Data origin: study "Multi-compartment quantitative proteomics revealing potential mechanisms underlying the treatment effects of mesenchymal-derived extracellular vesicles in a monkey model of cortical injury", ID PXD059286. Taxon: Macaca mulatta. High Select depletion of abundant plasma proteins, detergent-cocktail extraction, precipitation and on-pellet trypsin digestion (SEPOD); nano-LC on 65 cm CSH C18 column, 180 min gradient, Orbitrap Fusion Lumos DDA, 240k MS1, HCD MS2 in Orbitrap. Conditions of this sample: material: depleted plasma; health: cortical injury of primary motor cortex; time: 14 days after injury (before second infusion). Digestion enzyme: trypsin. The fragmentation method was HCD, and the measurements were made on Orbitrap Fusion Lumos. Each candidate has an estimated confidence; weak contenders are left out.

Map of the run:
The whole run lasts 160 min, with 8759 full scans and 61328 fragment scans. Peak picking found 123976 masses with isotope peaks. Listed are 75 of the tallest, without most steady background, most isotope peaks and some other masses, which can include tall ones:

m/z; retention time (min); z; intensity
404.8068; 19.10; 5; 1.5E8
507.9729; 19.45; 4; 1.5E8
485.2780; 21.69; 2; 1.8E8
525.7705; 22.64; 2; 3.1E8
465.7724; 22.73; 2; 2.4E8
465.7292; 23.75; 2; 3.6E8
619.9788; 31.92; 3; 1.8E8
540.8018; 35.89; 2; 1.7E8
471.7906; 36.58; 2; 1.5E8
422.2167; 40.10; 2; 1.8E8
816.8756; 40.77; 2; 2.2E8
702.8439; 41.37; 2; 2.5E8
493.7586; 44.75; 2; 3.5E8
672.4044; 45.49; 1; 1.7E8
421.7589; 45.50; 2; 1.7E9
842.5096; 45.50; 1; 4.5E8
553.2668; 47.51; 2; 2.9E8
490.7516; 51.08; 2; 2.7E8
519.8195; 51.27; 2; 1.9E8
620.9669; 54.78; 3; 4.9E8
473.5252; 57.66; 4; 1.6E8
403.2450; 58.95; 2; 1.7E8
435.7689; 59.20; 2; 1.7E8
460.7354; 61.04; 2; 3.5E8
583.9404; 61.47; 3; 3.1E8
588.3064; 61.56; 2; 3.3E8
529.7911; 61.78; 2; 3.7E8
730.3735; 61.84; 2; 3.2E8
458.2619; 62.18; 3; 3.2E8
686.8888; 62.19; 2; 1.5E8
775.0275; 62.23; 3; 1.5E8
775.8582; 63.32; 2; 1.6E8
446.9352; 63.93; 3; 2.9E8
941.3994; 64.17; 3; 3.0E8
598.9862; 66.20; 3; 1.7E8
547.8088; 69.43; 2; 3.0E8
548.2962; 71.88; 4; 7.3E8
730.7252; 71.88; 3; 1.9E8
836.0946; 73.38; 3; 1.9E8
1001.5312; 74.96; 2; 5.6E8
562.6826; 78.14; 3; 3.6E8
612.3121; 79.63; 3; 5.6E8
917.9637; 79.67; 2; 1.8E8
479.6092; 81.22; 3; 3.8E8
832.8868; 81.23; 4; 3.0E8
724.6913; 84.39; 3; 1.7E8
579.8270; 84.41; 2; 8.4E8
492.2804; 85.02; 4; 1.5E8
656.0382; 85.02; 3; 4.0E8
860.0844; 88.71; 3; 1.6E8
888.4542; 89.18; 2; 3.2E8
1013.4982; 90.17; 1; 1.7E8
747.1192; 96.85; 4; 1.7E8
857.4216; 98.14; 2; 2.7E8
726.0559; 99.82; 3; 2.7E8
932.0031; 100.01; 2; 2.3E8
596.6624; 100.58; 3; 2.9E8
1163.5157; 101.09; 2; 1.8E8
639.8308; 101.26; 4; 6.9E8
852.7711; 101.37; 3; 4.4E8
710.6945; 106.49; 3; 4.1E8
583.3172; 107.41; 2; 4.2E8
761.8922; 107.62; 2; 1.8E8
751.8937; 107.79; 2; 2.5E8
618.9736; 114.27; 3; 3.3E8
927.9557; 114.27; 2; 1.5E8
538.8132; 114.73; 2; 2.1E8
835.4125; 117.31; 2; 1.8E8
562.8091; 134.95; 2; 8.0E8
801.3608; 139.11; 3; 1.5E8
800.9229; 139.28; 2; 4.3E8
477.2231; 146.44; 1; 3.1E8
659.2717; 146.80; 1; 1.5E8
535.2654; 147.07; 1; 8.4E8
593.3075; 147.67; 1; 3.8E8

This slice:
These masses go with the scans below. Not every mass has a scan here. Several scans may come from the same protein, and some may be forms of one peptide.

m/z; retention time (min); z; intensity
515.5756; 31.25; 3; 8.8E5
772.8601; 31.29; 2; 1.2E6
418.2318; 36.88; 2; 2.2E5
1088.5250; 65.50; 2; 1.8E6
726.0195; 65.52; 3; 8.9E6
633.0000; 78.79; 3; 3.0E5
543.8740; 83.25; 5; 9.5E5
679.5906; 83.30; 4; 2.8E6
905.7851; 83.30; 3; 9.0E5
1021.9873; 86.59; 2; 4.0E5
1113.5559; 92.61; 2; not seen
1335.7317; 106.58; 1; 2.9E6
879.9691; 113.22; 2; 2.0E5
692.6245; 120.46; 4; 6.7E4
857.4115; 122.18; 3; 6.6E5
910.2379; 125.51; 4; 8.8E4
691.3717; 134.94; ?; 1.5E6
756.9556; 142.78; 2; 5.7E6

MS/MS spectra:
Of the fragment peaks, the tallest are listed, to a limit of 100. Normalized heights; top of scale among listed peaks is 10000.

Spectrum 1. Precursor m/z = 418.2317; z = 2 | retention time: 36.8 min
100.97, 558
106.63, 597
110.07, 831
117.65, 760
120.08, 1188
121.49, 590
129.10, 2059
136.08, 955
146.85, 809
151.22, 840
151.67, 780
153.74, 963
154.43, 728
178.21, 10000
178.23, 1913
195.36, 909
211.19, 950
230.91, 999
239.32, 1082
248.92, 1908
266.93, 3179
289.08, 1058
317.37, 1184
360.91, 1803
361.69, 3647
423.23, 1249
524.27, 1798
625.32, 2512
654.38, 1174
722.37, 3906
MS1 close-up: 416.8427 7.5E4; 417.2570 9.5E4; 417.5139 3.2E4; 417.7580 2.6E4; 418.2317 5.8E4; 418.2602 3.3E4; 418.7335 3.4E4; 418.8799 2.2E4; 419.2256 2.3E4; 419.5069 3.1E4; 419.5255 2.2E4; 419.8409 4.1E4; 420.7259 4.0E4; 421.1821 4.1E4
Top candidate: IPTTFEK - firm
Source protein: Apolipoprotein D (APOD, F7FST1)
Peak assignments:
- 120.08: immonium F
- 129.10: y1-H2O
- 361.69: y6^2
- 423.23: y3
- 524.27: y4
- 625.32: y5
- 722.37: y6

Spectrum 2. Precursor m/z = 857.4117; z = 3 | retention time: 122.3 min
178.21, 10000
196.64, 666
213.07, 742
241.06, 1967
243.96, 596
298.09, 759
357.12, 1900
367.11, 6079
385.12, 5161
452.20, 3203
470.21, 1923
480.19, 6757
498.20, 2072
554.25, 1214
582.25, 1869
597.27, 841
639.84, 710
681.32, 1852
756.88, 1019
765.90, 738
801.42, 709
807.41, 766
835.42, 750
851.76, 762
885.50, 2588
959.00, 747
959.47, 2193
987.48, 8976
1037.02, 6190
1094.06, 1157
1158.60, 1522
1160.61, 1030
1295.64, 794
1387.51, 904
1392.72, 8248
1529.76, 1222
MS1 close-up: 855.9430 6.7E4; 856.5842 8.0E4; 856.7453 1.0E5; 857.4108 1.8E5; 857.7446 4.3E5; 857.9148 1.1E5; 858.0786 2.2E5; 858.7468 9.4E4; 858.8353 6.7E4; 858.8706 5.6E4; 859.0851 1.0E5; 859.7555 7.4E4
Top candidate: C[Pyro-carbamidomethyl]PGSIVGGC[Carbamidomethyl]VAHPHSWPWQVSLR - tentative
Source protein: Apolipoprotein(a) (LPA, P14417), if the peptide is right
Peak assignments:
- 213.07: a2
- 241.06: b2
- 298.09: b3
- 357.12: a4
- 367.11: b4-H2O
- 385.12: b4
- 470.21: a5
- 480.19: b5-H2O
- 498.20: b5
- 597.27: b6
- 756.88: y12-NH3^2
- 885.50: y7
- 987.48: y17^2
- 1037.02: y18^2
- 1158.60: y9
- 1392.72: y11

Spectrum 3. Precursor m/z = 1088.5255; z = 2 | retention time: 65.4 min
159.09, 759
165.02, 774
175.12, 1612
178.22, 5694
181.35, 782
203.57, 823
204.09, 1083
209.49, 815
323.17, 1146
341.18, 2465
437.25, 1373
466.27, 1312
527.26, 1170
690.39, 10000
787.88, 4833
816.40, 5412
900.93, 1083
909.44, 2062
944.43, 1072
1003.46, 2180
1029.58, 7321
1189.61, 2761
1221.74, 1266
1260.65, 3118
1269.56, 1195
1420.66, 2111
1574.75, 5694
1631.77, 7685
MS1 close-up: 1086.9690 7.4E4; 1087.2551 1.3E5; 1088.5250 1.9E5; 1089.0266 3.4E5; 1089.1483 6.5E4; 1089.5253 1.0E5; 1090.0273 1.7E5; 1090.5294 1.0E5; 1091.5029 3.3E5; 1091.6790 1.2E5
Top candidate: GITSWGPGC[Carbamidomethyl]AC[Carbamidomethyl]PNKPGVYVR - firm
Source protein: Apolipoprotein(a) (LPA, P14417)
Peak assignments:
- 159.09: immonium W
- 175.12: y1
- 341.18: b4-H2O
- 437.25: y3
- 527.26: b5-H2O
- 690.39: y6
- 787.88: y14^2
- 816.40: y15^2
- 900.93: y16-NH3^2
- 909.44: y16^2
- 944.43: y17-NH3^2
- 1003.46: y18^2
- 1029.58: y9
- 1189.61: y10
- 1260.65: y11
- 1420.66: y12
- 1574.75: y14
- 1631.77: y15

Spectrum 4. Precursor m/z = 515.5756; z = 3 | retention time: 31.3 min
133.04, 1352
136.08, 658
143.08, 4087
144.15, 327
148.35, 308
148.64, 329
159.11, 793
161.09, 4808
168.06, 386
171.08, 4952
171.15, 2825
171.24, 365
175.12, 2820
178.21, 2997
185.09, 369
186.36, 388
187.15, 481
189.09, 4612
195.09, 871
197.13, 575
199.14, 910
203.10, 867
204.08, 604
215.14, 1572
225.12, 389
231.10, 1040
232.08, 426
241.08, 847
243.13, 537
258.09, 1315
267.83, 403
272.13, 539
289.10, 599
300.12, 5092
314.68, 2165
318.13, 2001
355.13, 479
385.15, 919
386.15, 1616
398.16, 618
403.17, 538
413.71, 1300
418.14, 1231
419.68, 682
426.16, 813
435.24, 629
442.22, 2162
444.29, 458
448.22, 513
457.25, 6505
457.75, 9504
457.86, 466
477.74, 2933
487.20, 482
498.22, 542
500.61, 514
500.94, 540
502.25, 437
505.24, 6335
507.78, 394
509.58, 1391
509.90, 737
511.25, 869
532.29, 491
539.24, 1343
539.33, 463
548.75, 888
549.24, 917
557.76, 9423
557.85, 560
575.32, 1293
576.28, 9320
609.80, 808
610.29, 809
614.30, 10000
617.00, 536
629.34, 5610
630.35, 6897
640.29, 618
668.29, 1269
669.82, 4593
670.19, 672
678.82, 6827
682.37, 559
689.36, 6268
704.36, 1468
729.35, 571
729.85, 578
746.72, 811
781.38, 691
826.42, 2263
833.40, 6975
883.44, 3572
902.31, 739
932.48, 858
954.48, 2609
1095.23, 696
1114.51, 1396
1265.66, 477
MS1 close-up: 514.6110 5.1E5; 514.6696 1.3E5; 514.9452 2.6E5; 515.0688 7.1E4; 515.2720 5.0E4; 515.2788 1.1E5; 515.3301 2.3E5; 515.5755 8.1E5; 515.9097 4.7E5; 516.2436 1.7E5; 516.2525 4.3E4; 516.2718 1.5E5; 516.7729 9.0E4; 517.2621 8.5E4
Top candidate: STELC[Carbamidomethyl]AGHLAGGTDR - firm
Source protein: Apolipoprotein(a) (LPA, P14417)
Peak assignments:
- 133.04: immonium C(cam)
- 161.09: a2
- 171.08: b2-H2O
- 175.12: y1
- 189.09: b2
- 195.09: internal GH
- 203.10: internal TE-CO
- 204.08: internal C[Carbamidomethyl]A-CO
- 215.14: internal EL-CO
- 225.12: internal EL-H2O
- 231.10: internal TE
- 232.08: internal C[Carbamidomethyl]A
- 243.13: internal EL
- 289.10: internal C[Carbamidomethyl]AG
- 300.12: b3-H2O
- 318.13: b3
- 385.15: internal ELC[Carbamidomethyl]-H2O
- 403.17: internal ELC[Carbamidomethyl]
- 413.71: y8^2
- 419.68: b8-H2O^2
- 442.22: y9^2
- 448.22: y4
- 477.74: y10^2
- 505.24: y5
- 509.58: precursor-H2O^3
- 509.90: precursor-NH3^3
- 548.75: y11-H2O^2
- 549.24: y11-NH3^2
- 557.76: y11^2
- 576.28: y6
- 614.30: y12^2
- 669.82: y13-H2O^2
- 678.82: y13^2
- 689.36: y7
- 826.42: y8
- 883.44: y9
- 954.48: y10
- 1114.51: y11

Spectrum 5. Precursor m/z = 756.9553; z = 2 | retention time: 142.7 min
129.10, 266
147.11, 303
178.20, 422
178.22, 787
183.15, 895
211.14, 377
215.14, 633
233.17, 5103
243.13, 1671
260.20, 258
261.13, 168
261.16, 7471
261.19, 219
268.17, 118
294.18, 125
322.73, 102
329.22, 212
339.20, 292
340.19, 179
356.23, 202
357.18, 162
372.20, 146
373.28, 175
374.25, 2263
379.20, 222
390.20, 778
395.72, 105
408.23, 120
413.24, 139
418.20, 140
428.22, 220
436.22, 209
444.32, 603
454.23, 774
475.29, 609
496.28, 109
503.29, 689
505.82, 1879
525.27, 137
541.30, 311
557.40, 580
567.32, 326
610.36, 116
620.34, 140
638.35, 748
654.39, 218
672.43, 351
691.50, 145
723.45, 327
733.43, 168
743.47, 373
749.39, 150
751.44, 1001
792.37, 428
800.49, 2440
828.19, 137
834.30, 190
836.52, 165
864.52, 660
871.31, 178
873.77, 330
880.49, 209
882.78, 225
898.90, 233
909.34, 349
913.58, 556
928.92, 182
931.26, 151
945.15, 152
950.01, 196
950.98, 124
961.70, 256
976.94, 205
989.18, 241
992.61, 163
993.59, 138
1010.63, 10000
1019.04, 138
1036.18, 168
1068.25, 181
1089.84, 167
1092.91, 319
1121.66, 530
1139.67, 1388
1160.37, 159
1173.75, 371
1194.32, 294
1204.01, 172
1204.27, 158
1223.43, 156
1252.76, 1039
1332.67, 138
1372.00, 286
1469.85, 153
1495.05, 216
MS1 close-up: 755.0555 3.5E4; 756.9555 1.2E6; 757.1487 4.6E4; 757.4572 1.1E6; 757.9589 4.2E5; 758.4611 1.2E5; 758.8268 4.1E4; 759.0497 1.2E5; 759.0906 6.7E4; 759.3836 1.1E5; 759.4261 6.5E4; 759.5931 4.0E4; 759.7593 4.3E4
Top candidate: LFLEPIGADIALLK - firm
Source protein: Apolipoprotein(a) (LPA, P14417)
Peak assignments:
- 129.10: y1-H2O
- 147.11: y1
- 183.15: internal PI-CO
- 211.14: internal PI
- 215.14: internal LE-CO
- 233.17: a2
- 243.13: internal LE
- 260.20: y2
- 261.16: b2
- 339.20: internal PIGA
- 340.19: internal LEP
- 357.18: internal IGAD
- 373.28: y3
- 374.25: b3
- 390.20: internal FLE
- 413.24: internal DIAL
- 444.32: y4
- 454.23: internal PIGAD
- 475.29: a4
- 503.29: b4
- 505.82: y10^2
- 557.40: y5
- 567.32: internal PIGADI
- 672.43: y6
- 743.47: y7
- 800.49: y8
- 913.58: y9
- 992.61: y10-H2O
- 1010.63: y10
- 1121.66: y11-H2O
- 1139.67: y11
- 1252.76: y12

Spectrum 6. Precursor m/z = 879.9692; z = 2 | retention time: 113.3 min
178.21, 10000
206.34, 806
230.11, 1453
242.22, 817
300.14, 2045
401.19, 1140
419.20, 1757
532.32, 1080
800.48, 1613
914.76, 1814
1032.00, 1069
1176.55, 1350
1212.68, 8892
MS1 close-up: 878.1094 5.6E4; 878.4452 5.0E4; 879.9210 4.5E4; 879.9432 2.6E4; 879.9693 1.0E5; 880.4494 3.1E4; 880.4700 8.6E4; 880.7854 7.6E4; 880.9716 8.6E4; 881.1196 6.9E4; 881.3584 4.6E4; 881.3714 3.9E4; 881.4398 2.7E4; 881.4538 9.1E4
Top candidate: MSVTQPDSIVGIVAVDK - tentative
Source protein: CD109 antigen (EGK_15081, G7MPR0), if the peptide is right
Peak assignments:
- 230.11: internal TQ
- 300.14: b3-H2O
- 401.19: b4-H2O
- 419.20: b4
- 800.48: y8
- 1212.68: y12

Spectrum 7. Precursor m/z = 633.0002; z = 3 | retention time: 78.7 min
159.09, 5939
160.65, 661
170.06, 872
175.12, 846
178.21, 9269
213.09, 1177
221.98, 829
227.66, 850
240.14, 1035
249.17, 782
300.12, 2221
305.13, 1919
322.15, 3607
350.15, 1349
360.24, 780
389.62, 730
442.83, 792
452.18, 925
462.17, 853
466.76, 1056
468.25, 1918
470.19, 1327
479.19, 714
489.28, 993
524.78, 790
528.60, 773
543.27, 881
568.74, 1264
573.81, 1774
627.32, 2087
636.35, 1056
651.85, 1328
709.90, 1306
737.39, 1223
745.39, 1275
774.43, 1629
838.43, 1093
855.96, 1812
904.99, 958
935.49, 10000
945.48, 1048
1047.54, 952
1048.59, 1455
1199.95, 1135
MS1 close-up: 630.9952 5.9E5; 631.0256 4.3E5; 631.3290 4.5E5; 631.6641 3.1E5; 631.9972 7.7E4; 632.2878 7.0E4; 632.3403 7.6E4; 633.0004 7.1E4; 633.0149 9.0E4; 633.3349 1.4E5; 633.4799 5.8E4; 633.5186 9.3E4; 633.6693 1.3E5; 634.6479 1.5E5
Top candidate: WYEIEKIPTTFEKGR - firm
Source protein: Apolipoprotein D (APOD, F7FST1)
Peak assignments:
- 159.09: immonium W
- 175.12: y1
- 322.15: a2
- 350.15: b2
- 360.24: y3
- 468.25: y8^2
- 479.19: b3
- 489.28: y4
- 627.32: precursor-NH3^3
- 636.35: y5
- 709.90: y12^2
- 737.39: y6
- 774.43: y13^2
- 838.43: y7
- 855.96: y14^2
- 935.49: y8
- 945.48: b7-NH3
- 1048.59: y9

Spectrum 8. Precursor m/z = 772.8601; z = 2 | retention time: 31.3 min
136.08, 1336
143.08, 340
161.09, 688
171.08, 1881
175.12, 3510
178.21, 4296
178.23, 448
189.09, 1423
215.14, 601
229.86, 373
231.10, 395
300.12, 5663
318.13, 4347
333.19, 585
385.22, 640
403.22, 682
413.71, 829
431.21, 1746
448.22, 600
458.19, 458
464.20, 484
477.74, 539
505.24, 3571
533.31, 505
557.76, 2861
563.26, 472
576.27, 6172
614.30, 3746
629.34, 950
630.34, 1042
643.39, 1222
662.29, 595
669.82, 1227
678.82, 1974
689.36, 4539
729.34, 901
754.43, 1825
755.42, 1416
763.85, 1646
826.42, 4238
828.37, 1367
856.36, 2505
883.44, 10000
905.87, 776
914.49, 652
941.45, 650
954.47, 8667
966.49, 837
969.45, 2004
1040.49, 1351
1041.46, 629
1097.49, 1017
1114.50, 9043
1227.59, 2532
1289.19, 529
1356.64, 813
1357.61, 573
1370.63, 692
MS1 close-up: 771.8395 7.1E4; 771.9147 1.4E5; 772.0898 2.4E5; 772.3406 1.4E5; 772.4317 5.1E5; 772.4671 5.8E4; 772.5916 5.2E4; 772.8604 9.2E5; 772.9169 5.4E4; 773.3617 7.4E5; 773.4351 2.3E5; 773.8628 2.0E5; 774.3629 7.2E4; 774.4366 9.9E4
The same neutral mass as scan 4, at another charge and at about the same time. Recurring here: scan 4's y8^2, y9, y10, y10^2, y11, y11^2, y12^2 and y13^2.
Top candidate: STELC[Carbamidomethyl]AGHLAGGTDR - firm
Source protein: Apolipoprotein(a) (LPA, P14417)
Peak assignments:
- 161.09: a2
- 171.08: b2-H2O
- 175.12: y1
- 189.09: b2
- 231.10: internal TE
- 300.12: b3-H2O
- 318.13: b3
- 403.22: a4
- 413.71: y8^2
- 431.21: b4
- 448.22: y4
- 477.74: y10^2
- 505.24: y5
- 557.76: y11^2
- 576.27: y6
- 614.30: y12^2
- 662.29: b6
- 669.82: y13-H2O^2
- 678.82: y13^2
- 689.36: y7
- 729.34: y14^2
- 763.85: precursor-H2O^2
- 826.42: y8
- 828.37: a8
- 856.36: b8
- 883.44: y9
- 941.45: a9
- 954.47: y10
- 969.45: b9
- 1040.49: b10
- 1114.50: y11
- 1227.59: y12
- 1356.64: y13

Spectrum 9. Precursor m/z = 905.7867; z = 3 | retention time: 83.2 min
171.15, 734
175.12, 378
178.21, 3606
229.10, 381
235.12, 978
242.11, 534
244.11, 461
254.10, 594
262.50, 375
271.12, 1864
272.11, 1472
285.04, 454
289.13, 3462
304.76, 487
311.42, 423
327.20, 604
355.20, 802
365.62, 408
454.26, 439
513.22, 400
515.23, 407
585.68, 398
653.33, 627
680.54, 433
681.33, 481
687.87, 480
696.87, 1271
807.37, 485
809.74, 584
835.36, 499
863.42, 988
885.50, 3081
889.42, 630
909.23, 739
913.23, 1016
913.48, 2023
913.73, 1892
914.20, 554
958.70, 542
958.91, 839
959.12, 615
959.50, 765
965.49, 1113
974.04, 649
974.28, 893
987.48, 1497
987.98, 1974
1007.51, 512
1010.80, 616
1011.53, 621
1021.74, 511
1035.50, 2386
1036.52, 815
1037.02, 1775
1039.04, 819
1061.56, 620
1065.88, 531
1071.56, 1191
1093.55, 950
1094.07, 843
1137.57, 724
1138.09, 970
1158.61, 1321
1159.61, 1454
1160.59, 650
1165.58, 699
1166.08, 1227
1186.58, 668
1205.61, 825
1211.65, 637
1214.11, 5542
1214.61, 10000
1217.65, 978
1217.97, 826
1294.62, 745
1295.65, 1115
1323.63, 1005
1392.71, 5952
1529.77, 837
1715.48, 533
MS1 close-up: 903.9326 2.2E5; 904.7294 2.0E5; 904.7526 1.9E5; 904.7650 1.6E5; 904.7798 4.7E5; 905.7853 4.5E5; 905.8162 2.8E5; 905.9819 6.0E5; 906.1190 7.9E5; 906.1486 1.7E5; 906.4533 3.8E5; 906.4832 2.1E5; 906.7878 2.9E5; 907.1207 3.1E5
Top candidate: KC[Carbamidomethyl]PGSIVGGC[Carbamidomethyl]VAHPHSWPWQVSLR - firm
Source protein: Apolipoprotein(a) (LPA, P14417)
Peak assignments:
- 175.12: y1
- 242.11: internal PGS
- 271.12: b2-H2O
- 272.11: b2-NH3
- 289.13: b2
- 327.20: internal IVGG
- 355.20: internal PGSI
- 513.22: b5-NH3
- 687.87: y11-H2O^2
- 696.87: y11^2
- 809.74: y22^3
- 885.50: y7
- 987.48: y17^2
- 987.98: y17^2 13C
- 1037.02: y18^2
- 1071.56: y8
- 1093.55: y19^2
- 1158.61: y9
- 1159.61: y9 13C
- 1165.58: y21^2
- 1166.08: y21^2 13C
- 1186.58: b12
- 1205.61: y22-NH3^2
- 1214.11: y22^2
- 1214.61: y22^2 13C
- 1295.65: y10
- 1323.63: b13
- 1392.71: y11
- 1529.77: y12

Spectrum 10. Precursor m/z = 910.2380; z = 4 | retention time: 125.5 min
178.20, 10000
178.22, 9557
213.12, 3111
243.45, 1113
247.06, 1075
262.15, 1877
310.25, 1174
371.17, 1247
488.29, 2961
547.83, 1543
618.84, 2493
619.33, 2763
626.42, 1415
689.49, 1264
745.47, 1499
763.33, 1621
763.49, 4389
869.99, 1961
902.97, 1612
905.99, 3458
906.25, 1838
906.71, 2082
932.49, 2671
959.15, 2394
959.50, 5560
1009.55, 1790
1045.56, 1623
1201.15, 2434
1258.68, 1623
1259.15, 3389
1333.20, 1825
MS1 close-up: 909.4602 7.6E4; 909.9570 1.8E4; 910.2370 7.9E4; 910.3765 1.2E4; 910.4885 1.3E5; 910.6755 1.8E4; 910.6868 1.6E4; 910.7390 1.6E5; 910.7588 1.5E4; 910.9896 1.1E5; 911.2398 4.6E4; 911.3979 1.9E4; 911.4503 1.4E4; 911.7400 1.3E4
Top candidate: unidentified

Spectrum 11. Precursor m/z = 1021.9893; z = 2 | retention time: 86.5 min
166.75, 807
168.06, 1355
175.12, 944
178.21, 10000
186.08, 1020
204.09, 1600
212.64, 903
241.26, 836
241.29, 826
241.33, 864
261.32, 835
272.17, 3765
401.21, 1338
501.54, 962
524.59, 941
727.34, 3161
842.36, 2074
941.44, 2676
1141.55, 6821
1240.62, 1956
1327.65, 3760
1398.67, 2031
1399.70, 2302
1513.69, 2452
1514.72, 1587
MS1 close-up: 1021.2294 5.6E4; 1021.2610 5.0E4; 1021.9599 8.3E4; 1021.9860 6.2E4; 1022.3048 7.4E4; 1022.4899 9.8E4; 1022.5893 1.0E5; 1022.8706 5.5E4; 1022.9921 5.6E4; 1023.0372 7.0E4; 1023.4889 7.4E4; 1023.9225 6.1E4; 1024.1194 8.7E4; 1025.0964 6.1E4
Top candidate: VSNTQDASVSIVDYYEPR - firm
Source protein: CD109 antigen (EGK_15081, G7MPR0)
Peak assignments:
- 175.12: y1
- 272.17: y2
- 401.21: y3
- 727.34: y5
- 842.36: y6
- 941.44: y7
- 1141.55: y9
- 1240.62: y10
- 1327.65: y11
- 1398.67: y12
- 1513.69: y13

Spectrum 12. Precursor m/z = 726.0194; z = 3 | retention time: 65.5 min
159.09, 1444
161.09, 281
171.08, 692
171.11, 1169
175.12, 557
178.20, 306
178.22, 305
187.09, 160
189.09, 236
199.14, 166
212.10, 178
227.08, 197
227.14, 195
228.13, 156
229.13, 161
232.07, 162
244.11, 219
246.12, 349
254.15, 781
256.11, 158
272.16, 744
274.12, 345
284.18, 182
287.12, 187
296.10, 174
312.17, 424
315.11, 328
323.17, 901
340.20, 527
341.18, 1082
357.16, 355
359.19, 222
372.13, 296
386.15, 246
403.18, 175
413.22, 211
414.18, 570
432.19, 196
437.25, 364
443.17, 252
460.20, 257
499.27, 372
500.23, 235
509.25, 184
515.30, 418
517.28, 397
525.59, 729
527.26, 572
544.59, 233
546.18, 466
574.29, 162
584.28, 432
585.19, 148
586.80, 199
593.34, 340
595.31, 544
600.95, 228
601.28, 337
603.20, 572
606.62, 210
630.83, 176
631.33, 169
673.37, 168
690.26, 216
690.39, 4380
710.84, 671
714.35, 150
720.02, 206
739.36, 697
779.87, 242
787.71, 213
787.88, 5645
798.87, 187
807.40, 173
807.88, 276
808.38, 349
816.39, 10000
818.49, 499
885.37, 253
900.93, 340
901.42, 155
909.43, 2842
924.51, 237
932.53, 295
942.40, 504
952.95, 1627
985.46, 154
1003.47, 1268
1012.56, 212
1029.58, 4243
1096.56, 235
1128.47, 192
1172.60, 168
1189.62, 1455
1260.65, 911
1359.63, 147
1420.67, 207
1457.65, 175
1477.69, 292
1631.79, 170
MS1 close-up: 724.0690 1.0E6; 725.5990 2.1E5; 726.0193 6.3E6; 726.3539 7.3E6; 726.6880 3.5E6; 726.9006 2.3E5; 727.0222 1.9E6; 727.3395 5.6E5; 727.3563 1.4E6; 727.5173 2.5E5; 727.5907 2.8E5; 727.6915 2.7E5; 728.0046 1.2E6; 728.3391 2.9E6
The same neutral mass as scan 3, in a different charge state and at about the same time. Recurring here: scan 3's y10, y11, y12, y14^2, y15, y15^2, y16^2 and y18^2.
Top candidate: GITSWGPGC[Carbamidomethyl]AC[Carbamidomethyl]PNKPGVYVR - firm
Source protein: Apolipoprotein(a) (LPA, P14417)
Peak assignments:
- 159.09: immonium W
- 161.09: internal TS-CO
- 171.08: internal TS-H2O
- 171.11: b2
- 175.12: y1
- 189.09: internal TS
- 212.10: internal PN
- 232.07: internal C[Carbamidomethyl]A
- 244.11: internal WG
- 246.12: internal SW-CO
- 254.15: b3-H2O
- 256.11: internal SW-H2O
- 272.16: b3
- 274.12: internal SW
- 315.11: internal PGC[Carbamidomethyl]
- 340.20: internal PNK
- 341.18: b4-H2O
- 359.19: b4
- 372.13: internal C[Carbamidomethyl]PN
- 386.15: internal PGC[Carbamidomethyl]A
- 432.19: internal TSWG
- 437.25: y3
- 443.17: internal AC[Carbamidomethyl]PN
- 515.30: y9^2
- 527.26: b5-H2O
- 546.18: internal PGC[Carbamidomethyl]AC[Carbamidomethyl]
- 584.28: b6-H2O
- 586.80: y10-NH3^2
- 593.34: y5
- 595.31: y10^2
- 630.83: y11^2
- 673.37: y6-NH3
- 690.39: y6
- 710.84: y12^2
- 720.02: precursor-H2O^3
- 739.36: y13^2
- 787.88: y14^2
- 807.88: y15-NH3^2
- 808.38: y15-NH3^2 13C
- 816.39: y15^2
- 818.49: y7
- 900.93: y16-NH3^2
- 909.43: y16^2
- 932.53: y8
- 952.95: y17^2
- 1003.47: y18^2
- 1012.56: y9-NH3
- 1029.58: y9
- 1172.60: y10-NH3
- 1189.62: y10
- 1260.65: y11
- 1420.67: y12
- 1477.69: y13
- 1631.79: y15

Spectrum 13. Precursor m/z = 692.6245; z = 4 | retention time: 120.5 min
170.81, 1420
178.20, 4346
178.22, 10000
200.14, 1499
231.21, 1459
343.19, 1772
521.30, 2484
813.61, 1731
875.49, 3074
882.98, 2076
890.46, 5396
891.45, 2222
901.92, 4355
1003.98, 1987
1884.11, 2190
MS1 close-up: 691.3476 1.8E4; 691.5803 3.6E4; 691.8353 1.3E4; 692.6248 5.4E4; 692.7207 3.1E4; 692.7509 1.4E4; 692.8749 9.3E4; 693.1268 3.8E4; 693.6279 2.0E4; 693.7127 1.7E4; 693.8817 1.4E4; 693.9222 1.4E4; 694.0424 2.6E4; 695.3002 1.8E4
Top candidate: NRHLPSETVDFLKNILTSNNIDVK - tentative
Source protein: Apolipoprotein D (APOD, F7FST1), if the peptide is right
Peak assignments:
- 521.30: b4
- 882.98: b15^2
- 890.46: y8

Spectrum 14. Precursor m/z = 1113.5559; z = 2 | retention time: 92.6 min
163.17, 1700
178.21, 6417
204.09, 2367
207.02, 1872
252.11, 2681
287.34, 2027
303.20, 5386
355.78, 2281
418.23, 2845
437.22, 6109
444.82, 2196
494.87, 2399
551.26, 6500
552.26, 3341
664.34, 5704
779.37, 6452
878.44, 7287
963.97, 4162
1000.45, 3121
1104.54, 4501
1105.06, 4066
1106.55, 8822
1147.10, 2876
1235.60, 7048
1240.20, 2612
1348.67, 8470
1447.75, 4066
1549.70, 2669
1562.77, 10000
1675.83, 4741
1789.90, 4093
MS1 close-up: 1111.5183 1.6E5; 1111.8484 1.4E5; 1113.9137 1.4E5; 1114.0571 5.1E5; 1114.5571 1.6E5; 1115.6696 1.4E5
Top candidate: LGEHNIEVLEGN[Deamidated]EQFINAAK - tentative; or LGEHNIEVLEGNEQFIN[Deamidated]AAK - speculative
The peaks do not settle the modification site.
Source protein: trypsin (try10, Q5H732), if the peptide is right
Peak assignments (top candidate):
- 437.22: b4
- 551.26: b5
- 664.34: b6
- 963.97: y17^2
- 1104.54: precursor-H2O^2
- 1105.06: precursor-NH3^2
- 1562.77: y14
- 1675.83: y15
- 1789.90: y16

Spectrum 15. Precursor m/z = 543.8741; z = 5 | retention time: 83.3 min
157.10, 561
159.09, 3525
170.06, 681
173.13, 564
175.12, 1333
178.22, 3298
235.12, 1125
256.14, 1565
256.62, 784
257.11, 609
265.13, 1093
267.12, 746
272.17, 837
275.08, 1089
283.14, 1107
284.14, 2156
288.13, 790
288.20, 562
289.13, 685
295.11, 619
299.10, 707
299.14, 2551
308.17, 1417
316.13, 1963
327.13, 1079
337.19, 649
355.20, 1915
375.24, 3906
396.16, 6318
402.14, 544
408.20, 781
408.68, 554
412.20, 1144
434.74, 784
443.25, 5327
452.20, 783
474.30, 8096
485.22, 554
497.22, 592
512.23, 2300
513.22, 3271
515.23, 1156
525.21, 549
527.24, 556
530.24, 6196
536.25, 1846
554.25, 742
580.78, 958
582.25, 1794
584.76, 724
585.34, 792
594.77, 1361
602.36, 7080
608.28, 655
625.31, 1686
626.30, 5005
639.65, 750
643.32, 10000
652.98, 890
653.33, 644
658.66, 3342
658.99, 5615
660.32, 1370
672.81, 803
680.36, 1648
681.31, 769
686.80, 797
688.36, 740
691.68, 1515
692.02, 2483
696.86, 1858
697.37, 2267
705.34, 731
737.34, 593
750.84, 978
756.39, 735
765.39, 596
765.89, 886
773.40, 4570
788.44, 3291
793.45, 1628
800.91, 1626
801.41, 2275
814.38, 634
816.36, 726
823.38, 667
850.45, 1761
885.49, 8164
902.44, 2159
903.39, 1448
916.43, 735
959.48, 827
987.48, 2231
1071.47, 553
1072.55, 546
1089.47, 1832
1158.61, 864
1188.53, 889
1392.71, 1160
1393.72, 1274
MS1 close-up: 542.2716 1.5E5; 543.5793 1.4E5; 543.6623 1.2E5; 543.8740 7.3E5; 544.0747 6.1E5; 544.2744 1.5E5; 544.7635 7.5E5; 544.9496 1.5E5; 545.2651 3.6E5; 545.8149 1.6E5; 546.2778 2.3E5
The same neutral mass as scan 9, in a different charge state and at about the same time. The peaks in common include scan 9's b2, y1, y7, y9, y11, y11^2 and y17^2.
Top candidate: KC[Carbamidomethyl]PGSIVGGC[Carbamidomethyl]VAHPHSWPWQVSLR - firm
Source protein: Apolipoprotein(a) (LPA, P14417)
Peak assignments:
- 157.10: internal VG
- 159.09: immonium W
- 175.12: y1
- 235.12: internal HP
- 256.14: internal WP-CO
- 256.62: b5-H2O^2
- 275.08: internal GGC[Carbamidomethyl]
- 284.14: internal WP
- 288.20: y2
- 289.13: b2
- 355.20: internal PGSI
- 375.24: y3
- 412.20: internal PWQ
- 434.74: y7-NH3^2
- 443.25: y7^2
- 474.30: y4
- 512.23: b5-H2O
- 513.22: b5-NH3
- 530.24: b5
- 585.34: y5-NH3
- 602.36: y5
- 625.31: b6-H2O
- 626.30: b6-NH3
- 639.65: y16^3
- 643.32: b6
- 658.66: y17^3
- 658.99: y17^3 13C
- 691.68: y18^3
- 692.02: y18^3 13C
- 696.86: y11^2
- 697.37: y11^2 13C
- 705.34: b19^3
- 756.39: y12-H2O^2
- 765.39: y12^2
- 765.89: y12^2 13C
- 788.44: y6
- 800.91: y13^2
- 801.41: y13^2 13C
- 814.38: b16-NH3^2
- 850.45: y14^2
- 885.49: y7
- 987.48: y17^2
- 1158.61: y9
- 1392.71: y11
- 1393.72: y11 13C

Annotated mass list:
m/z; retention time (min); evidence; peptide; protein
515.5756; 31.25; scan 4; STELC[Carbamidomethyl]AGHLAGGTDR; LPA
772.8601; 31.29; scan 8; STELC[Carbamidomethyl]AGHLAGGTDR; LPA
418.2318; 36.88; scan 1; IPTTFEK; APOD
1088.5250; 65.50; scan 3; GITSWGPGC[Carbamidomethyl]AC[Carbamidomethyl]PNKPGVYVR; LPA
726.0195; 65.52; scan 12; GITSWGPGC[Carbamidomethyl]AC[Carbamidomethyl]PNKPGVYVR; LPA
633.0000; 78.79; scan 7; WYEIEKIPTTFEKGR; APOD
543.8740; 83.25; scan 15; KC[Carbamidomethyl]PGSIVGGC[Carbamidomethyl]VAHPHSWPWQVSLR; LPA
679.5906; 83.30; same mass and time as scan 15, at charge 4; KC[Carbamidomethyl]PGSIVGGC[Carbamidomethyl]VAHPHSWPWQVSLR; LPA
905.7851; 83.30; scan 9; KC[Carbamidomethyl]PGSIVGGC[Carbamidomethyl]VAHPHSWPWQVSLR; LPA
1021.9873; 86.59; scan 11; VSNTQDASVSIVDYYEPR; CD109 antigen (G7MPR0)
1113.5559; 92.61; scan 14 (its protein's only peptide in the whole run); LGEHNIEVLEGN[Deamidated]EQFINAAK (only a guess); try10, if the peptide is right (rests on one peptide)
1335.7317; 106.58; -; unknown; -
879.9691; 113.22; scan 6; MSVTQPDSIVGIVAVDK (uncertain); CD109 antigen (G7MPR0), if the peptide is right
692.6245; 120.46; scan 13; NRHLPSETVDFLKNILTSNNIDVK (uncertain); APOD, if the peptide is right
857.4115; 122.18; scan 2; C[Pyro-carbamidomethyl]PGSIVGGC[Carbamidomethyl]VAHPHSWPWQVSLR (only a guess); LPA, if the peptide is right
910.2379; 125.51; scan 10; unknown; -
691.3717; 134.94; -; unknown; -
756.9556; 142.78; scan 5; LFLEPIGADIALLK; LPA

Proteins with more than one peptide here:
- Scans 1 and 7: 2 peptides of Apolipoprotein D (APOD, F7FST1). These scans cover residues 46-60 of its 189 residues. Scan 13 may belong here too.
- Scans 3, 4, 5, 8, 9, 12 and 15: 4 peptides of Apolipoprotein(a) (LPA, P14417). These scans cover residues 1186-1209, 1267-1280, 1351-1365 and 1386-1405 of its 1420 residues. Scan 2 may belong here too.